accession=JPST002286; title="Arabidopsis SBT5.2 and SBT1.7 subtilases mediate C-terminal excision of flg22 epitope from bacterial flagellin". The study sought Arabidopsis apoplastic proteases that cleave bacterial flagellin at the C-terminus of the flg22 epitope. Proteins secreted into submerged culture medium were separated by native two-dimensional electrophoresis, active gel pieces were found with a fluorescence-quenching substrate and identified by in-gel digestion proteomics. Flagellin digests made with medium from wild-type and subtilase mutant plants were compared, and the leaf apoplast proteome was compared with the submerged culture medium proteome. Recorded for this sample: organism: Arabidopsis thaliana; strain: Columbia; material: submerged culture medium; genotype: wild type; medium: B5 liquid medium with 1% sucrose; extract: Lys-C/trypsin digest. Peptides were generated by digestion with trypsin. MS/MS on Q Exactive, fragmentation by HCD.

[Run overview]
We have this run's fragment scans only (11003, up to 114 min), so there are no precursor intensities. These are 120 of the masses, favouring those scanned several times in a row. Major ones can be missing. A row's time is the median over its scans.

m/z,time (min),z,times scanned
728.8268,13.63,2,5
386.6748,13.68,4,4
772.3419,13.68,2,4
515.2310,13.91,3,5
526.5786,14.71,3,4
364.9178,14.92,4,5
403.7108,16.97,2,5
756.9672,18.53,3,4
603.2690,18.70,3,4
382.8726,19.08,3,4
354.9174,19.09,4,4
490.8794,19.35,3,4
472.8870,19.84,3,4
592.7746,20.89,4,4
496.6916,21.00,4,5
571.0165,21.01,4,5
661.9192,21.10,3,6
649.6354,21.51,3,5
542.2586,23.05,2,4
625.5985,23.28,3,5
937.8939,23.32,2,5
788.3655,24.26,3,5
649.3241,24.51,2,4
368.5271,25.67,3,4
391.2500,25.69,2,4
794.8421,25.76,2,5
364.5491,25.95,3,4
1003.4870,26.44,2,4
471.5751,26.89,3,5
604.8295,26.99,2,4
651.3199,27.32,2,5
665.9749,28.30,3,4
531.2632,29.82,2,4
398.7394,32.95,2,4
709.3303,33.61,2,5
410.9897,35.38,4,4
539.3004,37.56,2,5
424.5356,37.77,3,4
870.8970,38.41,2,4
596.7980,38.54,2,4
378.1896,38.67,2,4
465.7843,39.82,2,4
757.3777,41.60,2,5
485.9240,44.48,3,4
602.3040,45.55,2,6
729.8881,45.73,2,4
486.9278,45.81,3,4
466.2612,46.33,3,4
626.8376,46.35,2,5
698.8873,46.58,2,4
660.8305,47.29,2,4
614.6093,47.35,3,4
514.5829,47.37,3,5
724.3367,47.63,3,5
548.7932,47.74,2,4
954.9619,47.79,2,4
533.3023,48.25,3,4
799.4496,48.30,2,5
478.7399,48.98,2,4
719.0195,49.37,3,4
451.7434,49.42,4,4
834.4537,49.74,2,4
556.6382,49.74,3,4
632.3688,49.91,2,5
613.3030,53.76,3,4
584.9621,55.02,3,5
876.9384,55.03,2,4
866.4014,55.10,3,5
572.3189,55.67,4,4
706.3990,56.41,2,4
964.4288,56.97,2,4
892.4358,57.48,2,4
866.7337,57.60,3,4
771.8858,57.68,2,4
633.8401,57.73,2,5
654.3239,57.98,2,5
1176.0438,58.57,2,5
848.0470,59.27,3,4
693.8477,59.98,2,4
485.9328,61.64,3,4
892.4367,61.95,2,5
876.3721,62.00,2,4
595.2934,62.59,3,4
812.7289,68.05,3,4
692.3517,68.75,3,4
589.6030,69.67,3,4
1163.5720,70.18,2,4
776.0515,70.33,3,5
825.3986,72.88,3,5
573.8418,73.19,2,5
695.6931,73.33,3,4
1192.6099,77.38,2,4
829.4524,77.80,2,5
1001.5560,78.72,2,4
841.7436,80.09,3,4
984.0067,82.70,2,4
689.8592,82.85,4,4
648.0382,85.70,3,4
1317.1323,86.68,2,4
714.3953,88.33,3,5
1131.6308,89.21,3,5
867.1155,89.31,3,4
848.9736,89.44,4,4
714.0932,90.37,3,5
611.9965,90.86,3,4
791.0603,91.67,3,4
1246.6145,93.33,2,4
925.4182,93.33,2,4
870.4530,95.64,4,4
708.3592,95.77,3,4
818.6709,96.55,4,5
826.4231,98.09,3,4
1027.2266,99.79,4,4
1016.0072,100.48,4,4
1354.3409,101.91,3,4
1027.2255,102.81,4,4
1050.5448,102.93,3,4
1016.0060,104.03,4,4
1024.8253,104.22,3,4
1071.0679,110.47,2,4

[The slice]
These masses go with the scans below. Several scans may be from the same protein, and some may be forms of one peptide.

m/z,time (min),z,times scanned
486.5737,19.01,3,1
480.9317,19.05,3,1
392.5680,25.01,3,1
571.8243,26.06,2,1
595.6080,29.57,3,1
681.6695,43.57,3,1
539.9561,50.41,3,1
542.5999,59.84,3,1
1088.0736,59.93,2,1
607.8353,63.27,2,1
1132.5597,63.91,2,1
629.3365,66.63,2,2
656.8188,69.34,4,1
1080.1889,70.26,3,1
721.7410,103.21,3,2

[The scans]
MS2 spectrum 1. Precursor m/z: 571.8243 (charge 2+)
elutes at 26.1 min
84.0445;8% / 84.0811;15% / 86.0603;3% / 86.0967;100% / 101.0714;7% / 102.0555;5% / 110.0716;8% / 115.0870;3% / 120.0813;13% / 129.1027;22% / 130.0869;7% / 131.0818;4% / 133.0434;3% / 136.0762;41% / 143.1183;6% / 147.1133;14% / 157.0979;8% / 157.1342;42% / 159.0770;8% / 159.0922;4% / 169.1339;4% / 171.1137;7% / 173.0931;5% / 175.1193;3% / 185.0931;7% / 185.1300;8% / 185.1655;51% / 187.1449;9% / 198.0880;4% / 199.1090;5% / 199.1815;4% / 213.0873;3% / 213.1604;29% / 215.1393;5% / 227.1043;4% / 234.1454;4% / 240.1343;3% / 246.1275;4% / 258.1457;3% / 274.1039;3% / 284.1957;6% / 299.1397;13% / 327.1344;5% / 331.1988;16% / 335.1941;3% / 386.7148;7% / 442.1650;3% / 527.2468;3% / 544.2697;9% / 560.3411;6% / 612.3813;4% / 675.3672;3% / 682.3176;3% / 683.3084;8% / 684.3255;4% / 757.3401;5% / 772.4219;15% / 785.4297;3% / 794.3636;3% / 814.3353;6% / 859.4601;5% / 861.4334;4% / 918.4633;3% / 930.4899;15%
Matched peaks: nothing assigned
Putative peptide: unknown

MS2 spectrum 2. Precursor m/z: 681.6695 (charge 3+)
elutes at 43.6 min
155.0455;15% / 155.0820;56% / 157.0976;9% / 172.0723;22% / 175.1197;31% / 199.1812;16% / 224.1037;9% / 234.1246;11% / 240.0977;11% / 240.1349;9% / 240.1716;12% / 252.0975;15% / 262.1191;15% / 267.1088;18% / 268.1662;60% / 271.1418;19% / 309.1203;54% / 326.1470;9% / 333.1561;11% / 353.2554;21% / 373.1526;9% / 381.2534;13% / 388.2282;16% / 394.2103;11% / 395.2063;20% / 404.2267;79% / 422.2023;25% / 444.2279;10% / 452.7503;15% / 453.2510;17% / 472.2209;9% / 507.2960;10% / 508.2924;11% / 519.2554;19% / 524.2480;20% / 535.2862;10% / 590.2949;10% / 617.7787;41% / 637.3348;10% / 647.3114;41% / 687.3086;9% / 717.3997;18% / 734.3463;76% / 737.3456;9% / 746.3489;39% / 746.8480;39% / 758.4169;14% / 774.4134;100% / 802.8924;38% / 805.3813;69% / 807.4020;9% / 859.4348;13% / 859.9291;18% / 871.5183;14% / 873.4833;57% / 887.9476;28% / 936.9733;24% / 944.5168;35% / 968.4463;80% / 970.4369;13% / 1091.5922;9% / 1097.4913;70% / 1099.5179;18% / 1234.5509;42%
Matched peaks: y1 +R at 175.1197, y4 +ASA at 404.2267, y5 +D at 519.2554, y6 +A at 590.2949, y7 +G at 647.3114, y8 +S at 734.3463, y9 +A at 805.3813, y10 +Y at 968.4463, y11 +E at 1097.4913, y12 +H at 1234.5509, y12 2+ at 617.7787, y15 2+ +GSI at 746.3489, y16 2+ +I at 802.8924, y17 2+ +L at 859.4348, y18 2+ +G at 887.9476, b2 +GN at 172.0723, b4 +PG at 326.1470, y15-H2O 2+ at 737.3456, b2-NH3 at 155.0455, b3-NH3 at 252.0975, b4-NH3 at 309.1203, b5-NH3 at 422.2023, b6-NH3 at 535.2862, internal-PG at 155.0820, internal-HE at 267.1088, internal-PGL at 268.1662, internal-PGLI at 381.2534, internal-GSIH at 395.2063, y15 2+ 13C at 746.8480, y17 2+ 13C at 859.9291
Putative peptide: GNPGLIGSIHEYASGADASAR (confidence 0.99)

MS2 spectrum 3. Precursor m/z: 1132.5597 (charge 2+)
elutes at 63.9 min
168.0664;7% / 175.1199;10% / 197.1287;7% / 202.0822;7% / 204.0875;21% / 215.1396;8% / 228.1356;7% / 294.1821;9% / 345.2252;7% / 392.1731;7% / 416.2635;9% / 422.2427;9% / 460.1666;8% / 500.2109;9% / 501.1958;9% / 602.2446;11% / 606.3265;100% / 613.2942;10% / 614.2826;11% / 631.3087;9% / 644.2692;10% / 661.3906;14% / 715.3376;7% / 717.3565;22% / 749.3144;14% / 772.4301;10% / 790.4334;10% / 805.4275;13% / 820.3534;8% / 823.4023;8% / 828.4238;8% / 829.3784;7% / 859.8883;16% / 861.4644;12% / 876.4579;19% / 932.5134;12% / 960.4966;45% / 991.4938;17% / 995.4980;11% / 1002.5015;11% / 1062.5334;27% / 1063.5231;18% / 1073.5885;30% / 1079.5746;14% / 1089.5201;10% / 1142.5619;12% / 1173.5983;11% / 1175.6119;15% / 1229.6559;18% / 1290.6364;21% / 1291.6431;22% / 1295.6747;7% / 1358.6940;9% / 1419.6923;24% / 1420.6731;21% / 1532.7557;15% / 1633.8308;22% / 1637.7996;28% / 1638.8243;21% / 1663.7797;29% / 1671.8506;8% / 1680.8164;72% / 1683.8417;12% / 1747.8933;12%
Matched peaks: y2 +FK at 294.1821, y4 +GA at 422.2427, y6 +PS at 606.3265, y8 +AQ at 805.4275, y9 +A at 876.4579, y10 +D at 991.4938, y11 +A at 1062.5334, y12 +I at 1175.6119, y13 +D at 1290.6364, y14 +E at 1419.6923, y15 +L at 1532.7557, y16 +T at 1633.8308, b6 at 631.3087, b10 at 1089.5201, y7-NH3 at 717.3565, b5-H2O at 500.2109, b5-NH3 at 501.1958, b6-H2O at 613.2942, b6-NH3 at 614.2826, b7-NH3 at 715.3376, b8-NH3 at 828.4238, y13 13C at 1291.6431
Putative peptide: TSNSQLTLEDIADAAQPSGAFK (confidence 0.99)

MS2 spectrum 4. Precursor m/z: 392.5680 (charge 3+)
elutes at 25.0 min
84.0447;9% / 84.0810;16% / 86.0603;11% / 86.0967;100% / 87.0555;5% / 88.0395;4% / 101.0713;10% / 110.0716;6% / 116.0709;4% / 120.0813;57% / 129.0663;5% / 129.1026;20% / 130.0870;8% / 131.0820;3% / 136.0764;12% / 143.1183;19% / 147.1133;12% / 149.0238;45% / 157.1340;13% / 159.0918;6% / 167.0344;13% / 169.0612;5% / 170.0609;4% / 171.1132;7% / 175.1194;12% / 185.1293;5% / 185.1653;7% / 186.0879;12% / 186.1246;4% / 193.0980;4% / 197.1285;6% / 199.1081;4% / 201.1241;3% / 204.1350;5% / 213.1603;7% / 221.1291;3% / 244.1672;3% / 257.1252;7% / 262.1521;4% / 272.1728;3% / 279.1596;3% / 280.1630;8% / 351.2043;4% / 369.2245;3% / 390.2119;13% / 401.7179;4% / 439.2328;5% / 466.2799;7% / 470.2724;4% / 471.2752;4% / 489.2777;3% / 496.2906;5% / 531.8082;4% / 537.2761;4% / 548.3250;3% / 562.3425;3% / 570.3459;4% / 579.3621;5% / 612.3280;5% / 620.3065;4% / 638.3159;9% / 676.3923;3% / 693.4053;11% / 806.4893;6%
Matched peaks: y1 +K at 147.1133, y3 +YR at 466.2799, y4 +I at 579.3621, y5 +N at 693.4053, y6 +I at 806.4893, y8 2+ +GQ at 496.2906, y9 2+ +A at 531.8082, b2 +LA at 185.1293, y1-H2O at 129.1026, y1-NH3 at 130.0870, y4-NH3 at 562.3425, a2 at 157.1340, internal-AGQ at 257.1252, Imm-Q-NH3 at 84.0447, Imm-K-NH3 at 84.0810, Imm-L/I at 86.0967, Imm-N at 87.0555, Imm-Q at 101.0713, Imm-Y at 136.0764
Putative peptide: LAGQINIYRK (confidence 0.99)

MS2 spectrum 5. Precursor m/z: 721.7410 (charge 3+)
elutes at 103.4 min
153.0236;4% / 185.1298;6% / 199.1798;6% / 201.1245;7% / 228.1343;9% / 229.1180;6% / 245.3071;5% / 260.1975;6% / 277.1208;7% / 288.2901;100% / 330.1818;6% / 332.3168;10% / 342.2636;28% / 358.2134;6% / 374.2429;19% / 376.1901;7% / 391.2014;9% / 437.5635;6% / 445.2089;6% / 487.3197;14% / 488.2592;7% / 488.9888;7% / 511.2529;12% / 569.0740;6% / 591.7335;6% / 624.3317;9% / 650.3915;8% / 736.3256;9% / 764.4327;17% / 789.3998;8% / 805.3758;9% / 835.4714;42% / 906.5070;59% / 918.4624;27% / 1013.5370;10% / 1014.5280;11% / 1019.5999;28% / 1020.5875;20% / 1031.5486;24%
Matched peaks: y2 +IK at 260.1975, y3 +N at 374.2429, y4 +L at 487.3197, y5 +Y at 650.3915, y6 +N at 764.4327, y7 +A at 835.4714, y8 +A at 906.5070, y9 +L at 1019.5999, b2 +ID at 229.1180, b8 at 918.4624, b9 +L at 1031.5486, b5-H2O at 511.2529, b6-H2O at 624.3317, b9-H2O at 1013.5370, b9-NH3 at 1014.5280, a2 at 201.1245, internal-LA at 185.1298, internal-LN at 228.1343, internal-FE at 277.1208, internal-NYL at 391.2014
Putative peptide: IDQATLFELILAANYLNIK (confidence 0.99)

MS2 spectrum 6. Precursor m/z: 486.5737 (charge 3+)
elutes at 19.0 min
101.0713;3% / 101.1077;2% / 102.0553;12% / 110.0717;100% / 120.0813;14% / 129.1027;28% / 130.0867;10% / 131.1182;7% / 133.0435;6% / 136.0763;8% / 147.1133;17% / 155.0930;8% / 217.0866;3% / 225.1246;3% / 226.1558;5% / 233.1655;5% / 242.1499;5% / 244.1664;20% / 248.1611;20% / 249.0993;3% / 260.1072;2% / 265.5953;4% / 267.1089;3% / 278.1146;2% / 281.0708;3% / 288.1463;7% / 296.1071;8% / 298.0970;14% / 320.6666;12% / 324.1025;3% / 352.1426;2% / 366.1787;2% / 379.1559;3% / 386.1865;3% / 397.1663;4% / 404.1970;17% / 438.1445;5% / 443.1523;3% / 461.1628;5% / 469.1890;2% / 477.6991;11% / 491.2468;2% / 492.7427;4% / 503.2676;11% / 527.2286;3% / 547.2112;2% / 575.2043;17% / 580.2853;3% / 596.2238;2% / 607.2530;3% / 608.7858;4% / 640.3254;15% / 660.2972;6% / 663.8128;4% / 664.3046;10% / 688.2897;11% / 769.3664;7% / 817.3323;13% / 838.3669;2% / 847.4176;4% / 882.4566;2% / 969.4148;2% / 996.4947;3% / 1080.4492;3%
Matched peaks: y1 +K at 147.1133, y2 +T at 248.1611, y4 +QD at 491.2468, y7 +DQI at 847.4176, y8 2+ +H at 492.7427, y10 2+ +MT at 608.7858, b2 +IQ at 242.1499, y1-H2O at 129.1027, y1-NH3 at 130.0867, y11-H2O 2+ at 663.8128, y11-NH3 2+ at 664.3046, b2-NH3 at 225.1246, Imm-Q at 101.0713, Imm-K at 101.1077, Imm-H at 110.0717
Putative peptide: IQMTHDQIQDTK (confidence 0.99)
Further peaks fit a co-eluting peptide: HC(cam)YNLEHVC(cam)PK, charge 3, m/z 486.22; its peaks: y2 at 244.1664, b2 at 298.0970, y3 at 404.1970, b3 at 461.1628, y4 at 503.2676, b4 at 575.2043, y5 at 640.3254, b5 at 688.2897, y6 at 769.3664, b6 at 817.3323, y7 at 882.4566, y8 at 996.4947

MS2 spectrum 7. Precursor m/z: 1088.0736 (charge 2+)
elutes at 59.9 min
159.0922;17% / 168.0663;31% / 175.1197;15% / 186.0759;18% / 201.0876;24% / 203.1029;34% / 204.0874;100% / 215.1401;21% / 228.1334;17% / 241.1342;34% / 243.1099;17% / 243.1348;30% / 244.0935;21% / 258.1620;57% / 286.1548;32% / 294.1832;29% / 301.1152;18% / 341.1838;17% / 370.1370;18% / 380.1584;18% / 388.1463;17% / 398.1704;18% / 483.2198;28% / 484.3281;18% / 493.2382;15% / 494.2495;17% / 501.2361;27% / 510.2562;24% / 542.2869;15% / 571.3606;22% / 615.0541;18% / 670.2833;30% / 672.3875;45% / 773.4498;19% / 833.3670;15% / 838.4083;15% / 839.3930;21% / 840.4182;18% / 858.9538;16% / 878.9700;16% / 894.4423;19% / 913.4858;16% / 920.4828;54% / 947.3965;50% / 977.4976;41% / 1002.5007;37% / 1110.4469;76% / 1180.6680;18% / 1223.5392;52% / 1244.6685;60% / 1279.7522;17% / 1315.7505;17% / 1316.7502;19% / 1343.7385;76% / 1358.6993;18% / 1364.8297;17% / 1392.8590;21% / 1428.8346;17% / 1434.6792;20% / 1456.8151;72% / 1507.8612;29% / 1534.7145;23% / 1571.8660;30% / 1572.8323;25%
Matched peaks: b4 at 484.3281, b5 +S at 571.3606, b7 +TT at 773.4498, b8 +M(ox) at 920.4828, b9 +G at 977.4976, b12 +PGL at 1244.6685, b13 +V at 1343.7385, b14 +I at 1456.8151, b15 +D at 1571.8660, b17 2+ +QG at 878.9700, y2-H2O at 201.0876, b12-CH4SO at 1180.6680, b18-H2O 2+ at 913.4858, a13 at 1315.7505, a14 at 1428.8346, internal-DQG at 301.1152, internal-DQGS at 388.1463, a13 13C at 1316.7502
Putative peptide: RITLSTTM(ox)GPGLVIDQGSLEA (confidence 0.99)
Further peaks fit a co-eluting peptide: WVQDDYM(ox)IYNYC(cam)TDFK, charge 2, m/z 1088.96; its peaks: b2 at 286.1548, y2 at 294.1832, y4 at 510.2562, y5 at 670.2833, y7 at 947.3965, y9 at 1223.5392

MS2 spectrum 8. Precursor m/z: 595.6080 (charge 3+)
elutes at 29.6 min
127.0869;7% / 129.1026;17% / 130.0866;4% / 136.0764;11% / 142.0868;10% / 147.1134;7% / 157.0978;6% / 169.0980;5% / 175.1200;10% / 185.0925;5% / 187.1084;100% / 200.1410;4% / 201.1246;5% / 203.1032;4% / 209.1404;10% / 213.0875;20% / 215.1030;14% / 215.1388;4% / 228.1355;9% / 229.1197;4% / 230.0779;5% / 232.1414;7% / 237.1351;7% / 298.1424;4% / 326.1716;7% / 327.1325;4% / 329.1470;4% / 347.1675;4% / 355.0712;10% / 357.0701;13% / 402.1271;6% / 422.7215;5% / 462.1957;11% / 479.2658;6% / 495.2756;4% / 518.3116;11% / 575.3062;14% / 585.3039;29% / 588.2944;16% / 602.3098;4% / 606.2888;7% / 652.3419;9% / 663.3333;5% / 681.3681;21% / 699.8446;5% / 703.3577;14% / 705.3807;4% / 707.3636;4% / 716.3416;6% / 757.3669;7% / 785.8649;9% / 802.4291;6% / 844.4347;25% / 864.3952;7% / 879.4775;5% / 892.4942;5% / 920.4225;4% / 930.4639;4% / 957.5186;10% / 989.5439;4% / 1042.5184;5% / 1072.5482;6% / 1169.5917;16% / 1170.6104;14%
Matched peaks: y1 +K at 147.1134, y4 +TNR at 518.3116, y5 +Y at 681.3681, y6 +Y at 844.4347, y6 2+ at 422.7215, y7 +I at 957.5186, y7 2+ at 479.2658, y8 +D at 1072.5482, y9 +P at 1169.5917, y9 2+ at 585.3039, y11 2+ +ND at 699.8446, y13 2+ +GD at 785.8649, b2 +DV at 215.1030, y1-H2O at 129.1026, y1-NH3 at 130.0866, a2 at 187.1084, internal-VG at 157.0978, internal-DP-CO at 185.0925, internal-DI-CO at 201.1246, internal-DP at 213.0875, internal-DI at 229.1197, internal-DN at 230.0779, internal-PDI at 326.1716, internal-NDP at 327.1325, internal-GDND at 402.1271, Imm-Y at 136.0764
Putative peptide: DVGDNDPDIYYTNRK (confidence 0.99)

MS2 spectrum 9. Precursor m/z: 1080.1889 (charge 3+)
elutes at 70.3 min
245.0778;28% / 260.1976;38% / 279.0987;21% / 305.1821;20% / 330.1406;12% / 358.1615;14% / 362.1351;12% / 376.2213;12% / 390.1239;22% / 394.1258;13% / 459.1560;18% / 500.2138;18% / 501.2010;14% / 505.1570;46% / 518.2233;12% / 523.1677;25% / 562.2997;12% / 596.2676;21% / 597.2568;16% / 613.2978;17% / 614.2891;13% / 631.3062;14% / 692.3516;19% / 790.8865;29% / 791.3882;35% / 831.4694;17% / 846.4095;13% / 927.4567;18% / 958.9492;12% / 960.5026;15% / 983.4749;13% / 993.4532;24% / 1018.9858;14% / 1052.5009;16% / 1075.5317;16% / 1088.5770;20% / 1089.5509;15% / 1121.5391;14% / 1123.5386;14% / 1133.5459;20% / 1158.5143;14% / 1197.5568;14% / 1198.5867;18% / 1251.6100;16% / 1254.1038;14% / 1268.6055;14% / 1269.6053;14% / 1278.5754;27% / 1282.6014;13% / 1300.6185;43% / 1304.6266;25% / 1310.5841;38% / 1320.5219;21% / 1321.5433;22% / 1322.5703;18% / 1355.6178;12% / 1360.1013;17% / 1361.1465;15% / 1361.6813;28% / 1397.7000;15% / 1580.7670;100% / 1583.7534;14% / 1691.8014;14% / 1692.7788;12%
Against scan 3, the neutral mass is about 974.44 Da heavier. Shared peaks include that scan's b6. Shifted by that mass: that scan's y2 to 1268.6055 (y10 here), y6 to 1580.7670 (y14 here).
Matched peaks: y2 +LK at 260.1976, y6 at 692.3516, y8 +WD at 993.4532, y9 +K at 1121.5391, y10 +F at 1268.6055, y14 at 1580.7670, y14 2+ at 790.8865, y18 2+ at 983.4749, y19 2+ +A at 1018.9858, y20 2+ +I at 1075.5317, y22 2+ +ED at 1197.5568, y23 2+ +L at 1254.1038, y24 2+ +T at 1304.6266, y25 2+ +L at 1361.1465, b5 at 518.2233, b6 +L at 631.3062, b22 2+ at 1123.5386, y10-NH3 at 1251.6100, y15-NH3 at 1691.8014, y15-NH3 2+ at 846.4095, b5-H2O at 500.2138, b5-NH3 at 501.2010, b6-H2O at 613.2978, b6-NH3 at 614.2891, internal-NSQ at 330.1406, internal-LED at 358.1615, y14 2+ 13C at 791.3882, y10 13C at 1269.6053
Putative peptide: TSNSQLTLEDIADAAQPSGAFKWDSETDLK (confidence 0.90)

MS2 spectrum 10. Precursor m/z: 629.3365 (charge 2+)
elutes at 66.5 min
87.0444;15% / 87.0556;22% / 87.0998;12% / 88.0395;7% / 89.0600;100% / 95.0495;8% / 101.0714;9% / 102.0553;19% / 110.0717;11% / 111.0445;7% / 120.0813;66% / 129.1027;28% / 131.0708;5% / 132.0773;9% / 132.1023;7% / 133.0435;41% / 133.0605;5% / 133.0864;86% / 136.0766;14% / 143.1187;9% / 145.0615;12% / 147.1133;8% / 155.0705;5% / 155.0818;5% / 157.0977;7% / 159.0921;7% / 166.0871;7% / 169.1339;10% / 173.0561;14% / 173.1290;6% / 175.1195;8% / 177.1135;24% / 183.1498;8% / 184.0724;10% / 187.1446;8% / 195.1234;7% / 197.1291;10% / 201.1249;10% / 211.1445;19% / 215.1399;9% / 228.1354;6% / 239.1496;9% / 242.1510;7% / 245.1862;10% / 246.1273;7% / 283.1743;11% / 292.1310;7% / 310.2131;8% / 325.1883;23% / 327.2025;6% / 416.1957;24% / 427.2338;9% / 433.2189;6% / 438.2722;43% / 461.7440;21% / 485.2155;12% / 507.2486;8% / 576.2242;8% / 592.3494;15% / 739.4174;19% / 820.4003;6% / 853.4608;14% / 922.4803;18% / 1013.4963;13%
Matched peaks: y1 +L at 132.1023, y2 +L at 245.1862, y7 at 820.4003, b2 +LP at 211.1445, b3 +V at 310.2131, b4 +Q at 438.2722, b6 +PG at 592.3494, b7 +F at 739.4174, b8 +N at 853.4608, b9 +C(cam) at 1013.4963, a2 at 183.1498, internal-PVQ at 325.1883, internal-PGFN at 416.1957, internal-PGFNC(cam) at 576.2242, Imm-N at 87.0556, Imm-Q at 101.0714, Imm-F at 120.0813, Imm-C(cam) at 133.0435
Putative peptide: LPVQPGFNC(cam)LL (confidence 0.99)

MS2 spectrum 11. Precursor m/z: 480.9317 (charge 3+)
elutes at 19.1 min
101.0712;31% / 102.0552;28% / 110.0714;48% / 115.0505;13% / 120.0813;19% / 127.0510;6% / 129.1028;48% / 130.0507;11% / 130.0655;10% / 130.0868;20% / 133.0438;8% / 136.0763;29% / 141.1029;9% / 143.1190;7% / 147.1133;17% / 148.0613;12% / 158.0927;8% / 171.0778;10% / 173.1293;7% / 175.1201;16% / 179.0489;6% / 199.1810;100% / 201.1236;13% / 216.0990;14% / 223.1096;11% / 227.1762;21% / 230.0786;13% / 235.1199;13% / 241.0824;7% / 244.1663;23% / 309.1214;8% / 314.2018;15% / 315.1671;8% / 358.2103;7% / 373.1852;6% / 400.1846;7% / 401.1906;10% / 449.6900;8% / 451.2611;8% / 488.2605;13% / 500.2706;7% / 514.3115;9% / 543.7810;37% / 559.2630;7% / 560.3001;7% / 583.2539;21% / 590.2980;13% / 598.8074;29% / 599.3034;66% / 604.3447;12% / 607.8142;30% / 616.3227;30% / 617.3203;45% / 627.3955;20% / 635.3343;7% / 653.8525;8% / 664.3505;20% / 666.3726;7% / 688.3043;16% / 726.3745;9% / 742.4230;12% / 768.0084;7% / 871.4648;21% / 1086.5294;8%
Matched peaks: y1 +K at 147.1133, y2 +P at 244.1663, y3 +N at 358.2103, y4 +R at 514.3115, y5 +I at 627.3955, y5 2+ at 314.2018, y6 +D at 742.4230, y7 +E at 871.4648, y8 2+ +Q at 500.2706, y9 2+ +S at 543.7810, y10 2+ +Q at 607.8142, y11 2+ +I at 664.3505, b2 +LI at 227.1762, y1-H2O at 129.1028, y1-NH3 at 130.0868, y10-H2O 2+ at 598.8074, a2 at 199.1810, internal-QS at 216.0990, Imm-Q at 101.0712, Imm-E at 102.0552
Putative peptide: LIQSQEDIRNPK (confidence 0.99)

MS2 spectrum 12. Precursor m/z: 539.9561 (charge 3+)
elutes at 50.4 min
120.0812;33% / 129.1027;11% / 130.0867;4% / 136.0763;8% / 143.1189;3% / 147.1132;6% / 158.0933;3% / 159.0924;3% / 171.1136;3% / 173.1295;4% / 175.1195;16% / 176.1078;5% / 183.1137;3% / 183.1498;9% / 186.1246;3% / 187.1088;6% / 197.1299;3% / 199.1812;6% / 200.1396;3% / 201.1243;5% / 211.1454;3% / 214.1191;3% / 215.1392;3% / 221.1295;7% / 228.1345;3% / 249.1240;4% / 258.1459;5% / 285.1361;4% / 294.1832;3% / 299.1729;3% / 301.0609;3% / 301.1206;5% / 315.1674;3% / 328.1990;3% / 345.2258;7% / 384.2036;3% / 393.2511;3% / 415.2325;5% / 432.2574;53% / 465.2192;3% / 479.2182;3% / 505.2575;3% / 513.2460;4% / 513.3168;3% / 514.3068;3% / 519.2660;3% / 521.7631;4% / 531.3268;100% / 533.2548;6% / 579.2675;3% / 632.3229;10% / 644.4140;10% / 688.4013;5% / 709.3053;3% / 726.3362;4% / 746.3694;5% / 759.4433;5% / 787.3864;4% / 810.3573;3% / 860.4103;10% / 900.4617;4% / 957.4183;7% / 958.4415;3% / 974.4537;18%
Matched peaks: y1 +R at 175.1195, y3 +GL at 345.2258, y4 +S at 432.2574, y5 +V at 531.3268, y6 +I at 644.4140, b2 +FT at 249.1240, b4 +FH at 533.2548, b5 +V at 632.3229, b6 +N at 746.3694, b7 +N at 860.4103, b8 +N at 974.4537, y1-NH3 at 158.0933, y3-NH3 at 328.1990, y4-NH3 at 415.2325, y5-H2O at 513.3168, y5-NH3 at 514.3068, b8-NH3 at 957.4183, b8-NH3 2+ at 479.2182, a2 at 221.1295, a4 at 505.2575, internal-GL-CO at 143.1189, internal-GL at 171.1136, internal-VN-CO at 186.1246, internal-VS at 187.1088, internal-NI-CO at 200.1396, internal-VN at 214.1191, internal-NI at 228.1345, internal-SGL at 258.1459, internal-FH at 285.1361, internal-FHV at 384.2036, Imm-F at 120.0812
Putative peptide: FTFHVNNNIVSGLR (confidence 0.99)

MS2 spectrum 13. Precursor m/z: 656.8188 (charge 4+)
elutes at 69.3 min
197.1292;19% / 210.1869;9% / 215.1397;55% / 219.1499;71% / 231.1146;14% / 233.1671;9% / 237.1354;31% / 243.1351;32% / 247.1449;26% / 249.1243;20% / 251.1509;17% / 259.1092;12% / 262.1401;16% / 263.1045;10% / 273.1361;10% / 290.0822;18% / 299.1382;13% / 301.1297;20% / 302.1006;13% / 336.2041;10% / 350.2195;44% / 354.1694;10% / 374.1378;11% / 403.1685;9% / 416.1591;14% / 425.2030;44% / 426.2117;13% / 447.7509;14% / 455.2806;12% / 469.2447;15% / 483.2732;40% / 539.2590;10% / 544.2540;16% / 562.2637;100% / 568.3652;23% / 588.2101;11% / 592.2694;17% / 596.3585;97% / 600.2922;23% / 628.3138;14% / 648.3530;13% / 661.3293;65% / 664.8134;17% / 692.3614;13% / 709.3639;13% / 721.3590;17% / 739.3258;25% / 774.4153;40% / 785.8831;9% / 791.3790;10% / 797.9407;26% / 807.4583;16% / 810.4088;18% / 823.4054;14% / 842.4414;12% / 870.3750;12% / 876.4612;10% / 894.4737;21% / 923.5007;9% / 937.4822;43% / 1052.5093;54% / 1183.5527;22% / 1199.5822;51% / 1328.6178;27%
Matched peaks: y2 +DK at 262.1401, y3 +Y at 425.2030, y4 +H at 562.2637, y5 +V at 661.3293, y6 +L at 774.4153, y7 +Y at 937.4822, y7 2+ at 469.2447, y8 +D at 1052.5093, y9 +F at 1199.5822, y9 2+ at 600.2922, y10 +E at 1328.6178, y10 2+ at 664.8134, y11 2+ +I at 721.3590, y12 2+ +E at 785.8831, b2 +FV at 247.1449, b4 +VH at 483.2732, b5 +L at 596.3585, b7 +PN at 807.4583, b8 +S at 894.4737, b8 2+ at 447.7509, b10 +C(cam)E at 1183.5527, y4-H2O at 544.2540, a2 at 219.1499, a4 at 455.2806, a5 at 568.3652, internal-EI-CO at 215.1397, internal-VH at 237.1354, internal-EI at 243.1351, internal-HL at 251.1509, internal-FD at 263.1045, internal-HY-CO at 273.1361, internal-C(cam)E at 290.0822, internal-PNS at 299.1382, internal-HY at 301.1297, internal-VVH at 336.2041, internal-VHL at 350.2195, internal-C(cam)EI at 403.1685, internal-HYD at 416.1591, internal-PNSC(cam)E at 588.2101
Putative peptide: FVVHLPNSC(cam)EIEFDYLVHYDK (confidence 0.99)

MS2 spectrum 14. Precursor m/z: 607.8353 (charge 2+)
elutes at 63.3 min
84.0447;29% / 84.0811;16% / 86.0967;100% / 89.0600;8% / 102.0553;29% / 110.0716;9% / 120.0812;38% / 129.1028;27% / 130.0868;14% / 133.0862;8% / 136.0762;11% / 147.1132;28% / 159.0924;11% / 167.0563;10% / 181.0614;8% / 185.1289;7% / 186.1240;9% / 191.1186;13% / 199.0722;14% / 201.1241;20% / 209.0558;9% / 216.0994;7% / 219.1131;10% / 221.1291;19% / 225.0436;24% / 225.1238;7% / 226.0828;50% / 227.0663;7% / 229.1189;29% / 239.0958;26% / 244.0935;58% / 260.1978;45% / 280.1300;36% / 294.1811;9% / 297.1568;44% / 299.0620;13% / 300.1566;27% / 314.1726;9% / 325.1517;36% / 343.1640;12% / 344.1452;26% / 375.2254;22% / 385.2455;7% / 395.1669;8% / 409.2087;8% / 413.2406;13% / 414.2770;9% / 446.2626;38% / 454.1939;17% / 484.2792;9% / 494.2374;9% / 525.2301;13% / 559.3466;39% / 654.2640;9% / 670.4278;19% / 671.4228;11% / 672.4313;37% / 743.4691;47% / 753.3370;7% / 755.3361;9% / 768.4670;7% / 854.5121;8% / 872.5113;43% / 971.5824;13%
Matched peaks: y1 +K at 147.1132, y2 +L at 260.1978, y3 +D at 375.2254, y4 +A at 446.2626, y5 +I at 559.3466, y6 +L at 672.4313, y7 +A at 743.4691, y8 +E at 872.5113, y9 +V at 971.5824, b2 +EN at 244.0935, b3 +V at 343.1640, y1-H2O at 129.1028, y1-NH3 at 130.0868, b2-H2O at 226.0828, b2-NH3 at 227.0663, b3-H2O at 325.1517, b4-H2O at 454.1939, b5-H2O at 525.2301, a1 at 102.0553, a2 at 216.0994, internal-AL at 185.1289, internal-VE-CO at 201.1241, internal-VE at 229.1189, internal-VEA at 300.1566, internal-EAL at 314.1726, internal-VEAL at 413.2406, Imm-E-H2O at 84.0447, Imm-K-NH3 at 84.0811, Imm-L/I at 86.0967
Putative peptide: ENVEALIADLK (confidence 0.99)

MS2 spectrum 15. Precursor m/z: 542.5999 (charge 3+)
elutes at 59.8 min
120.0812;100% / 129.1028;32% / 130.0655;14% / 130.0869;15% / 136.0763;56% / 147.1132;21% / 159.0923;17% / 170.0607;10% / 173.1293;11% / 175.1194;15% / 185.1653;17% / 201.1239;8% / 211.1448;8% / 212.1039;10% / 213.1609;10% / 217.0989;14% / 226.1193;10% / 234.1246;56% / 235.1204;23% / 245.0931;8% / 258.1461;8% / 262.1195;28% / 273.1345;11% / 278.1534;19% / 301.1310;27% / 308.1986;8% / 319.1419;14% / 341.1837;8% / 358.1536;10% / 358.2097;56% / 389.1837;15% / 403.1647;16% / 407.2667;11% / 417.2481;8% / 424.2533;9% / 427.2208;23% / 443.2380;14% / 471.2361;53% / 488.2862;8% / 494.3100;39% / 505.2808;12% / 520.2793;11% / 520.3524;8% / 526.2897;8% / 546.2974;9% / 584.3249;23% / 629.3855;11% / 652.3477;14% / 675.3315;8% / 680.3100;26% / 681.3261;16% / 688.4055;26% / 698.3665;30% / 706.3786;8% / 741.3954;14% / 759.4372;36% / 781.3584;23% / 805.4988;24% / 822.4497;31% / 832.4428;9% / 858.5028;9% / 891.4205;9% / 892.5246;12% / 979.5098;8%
Matched peaks: y1 +K at 147.1132, y2 +M at 278.1534, y4 +LE at 520.2793, y5 +C(cam) at 680.3100, y6 +T at 781.3584, b2 +HY at 301.1310, b3 +G at 358.1536, b4 +I at 471.2361, b5 +L at 584.3249, b6 +N at 698.3665, y1-H2O at 129.1028, y1-NH3 at 130.0869, y3-H2O at 389.1837, b6-NH3 at 681.3261, a2 at 273.1345, a4 at 443.2380, internal-C(cam)LE at 403.1647, internal-ILNF at 488.2862, Imm-F at 120.0812, Imm-Y at 136.0763
Putative peptide: HYGILNFTC(cam)LEMK (confidence 0.99)
Further peaks fit a co-eluting peptide: NFGLFFPNK, charge 2, m/z 542.28; its peaks: b2 at 262.1195, b3 at 319.1419, y3 at 358.2097, y4 at 505.2808, y5 at 652.3477, y7 at 822.4497

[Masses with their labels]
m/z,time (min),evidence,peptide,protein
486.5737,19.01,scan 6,IQMTHDQIQDTK,hopAH2-1
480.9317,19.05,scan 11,LIQSQEDIRNPK,PK
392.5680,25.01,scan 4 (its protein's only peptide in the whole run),LAGQINIYRK,OXP1 (rests on one peptide)
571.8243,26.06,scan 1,unknown,-
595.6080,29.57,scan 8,DVGDNDPDIYYTNRK,BAM5
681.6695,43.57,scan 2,GNPGLIGSIHEYASGADASAR,hopAH2-1
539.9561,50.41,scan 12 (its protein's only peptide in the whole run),FTFHVNNNIVSGLR,GDI1 (rests on one peptide)
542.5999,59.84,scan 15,HYGILNFTC(cam)LEMK,BAM5
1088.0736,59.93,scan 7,RITLSTTM(ox)GPGLVIDQGSLEA,rplA
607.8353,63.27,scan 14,ENVEALIADLK,rplA
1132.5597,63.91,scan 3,TSNSQLTLEDIADAAQPSGAFK,BAM5
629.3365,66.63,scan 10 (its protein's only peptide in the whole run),LPVQPGFNC(cam)LL,Bifunctional inhibitor/lipid-transfer protein/seed storage 2S albumin superfamily protein (A8MQX6) (rests on one peptide)
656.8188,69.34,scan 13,FVVHLPNSC(cam)EIEFDYLVHYDK,hypothetical protein (A0A7G2F8W7)
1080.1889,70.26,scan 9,TSNSQLTLEDIADAAQPSGAFKWDSETDLK,BAM5
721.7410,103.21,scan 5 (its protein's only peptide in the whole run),IDQATLFELILAANYLNIK,SKP1A (rests on one peptide)

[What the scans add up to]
- Scans 2 and 6: 2 peptides of Type III effector HopAH2-1 (hopAH2-1, Q87ZY0, Pseudomonas syringae). These scans cover residues 165-176 and 305-325 of its 404 residues.
- Scans 3, 8, 9 and 15: 4 peptides of Beta-amylase 5 (BAM5, P25853, Arabidopsis thaliana). These scans cover residues 116-130, 338-350 and 466-495 of its 498 residues.
- Scans 7 and 14: 2 peptides of Large ribosomal subunit protein uL1 (rplA, Q889Y1, Pseudomonas syringae). These scans cover residues 187-197 and 211-231 of its 231 residues.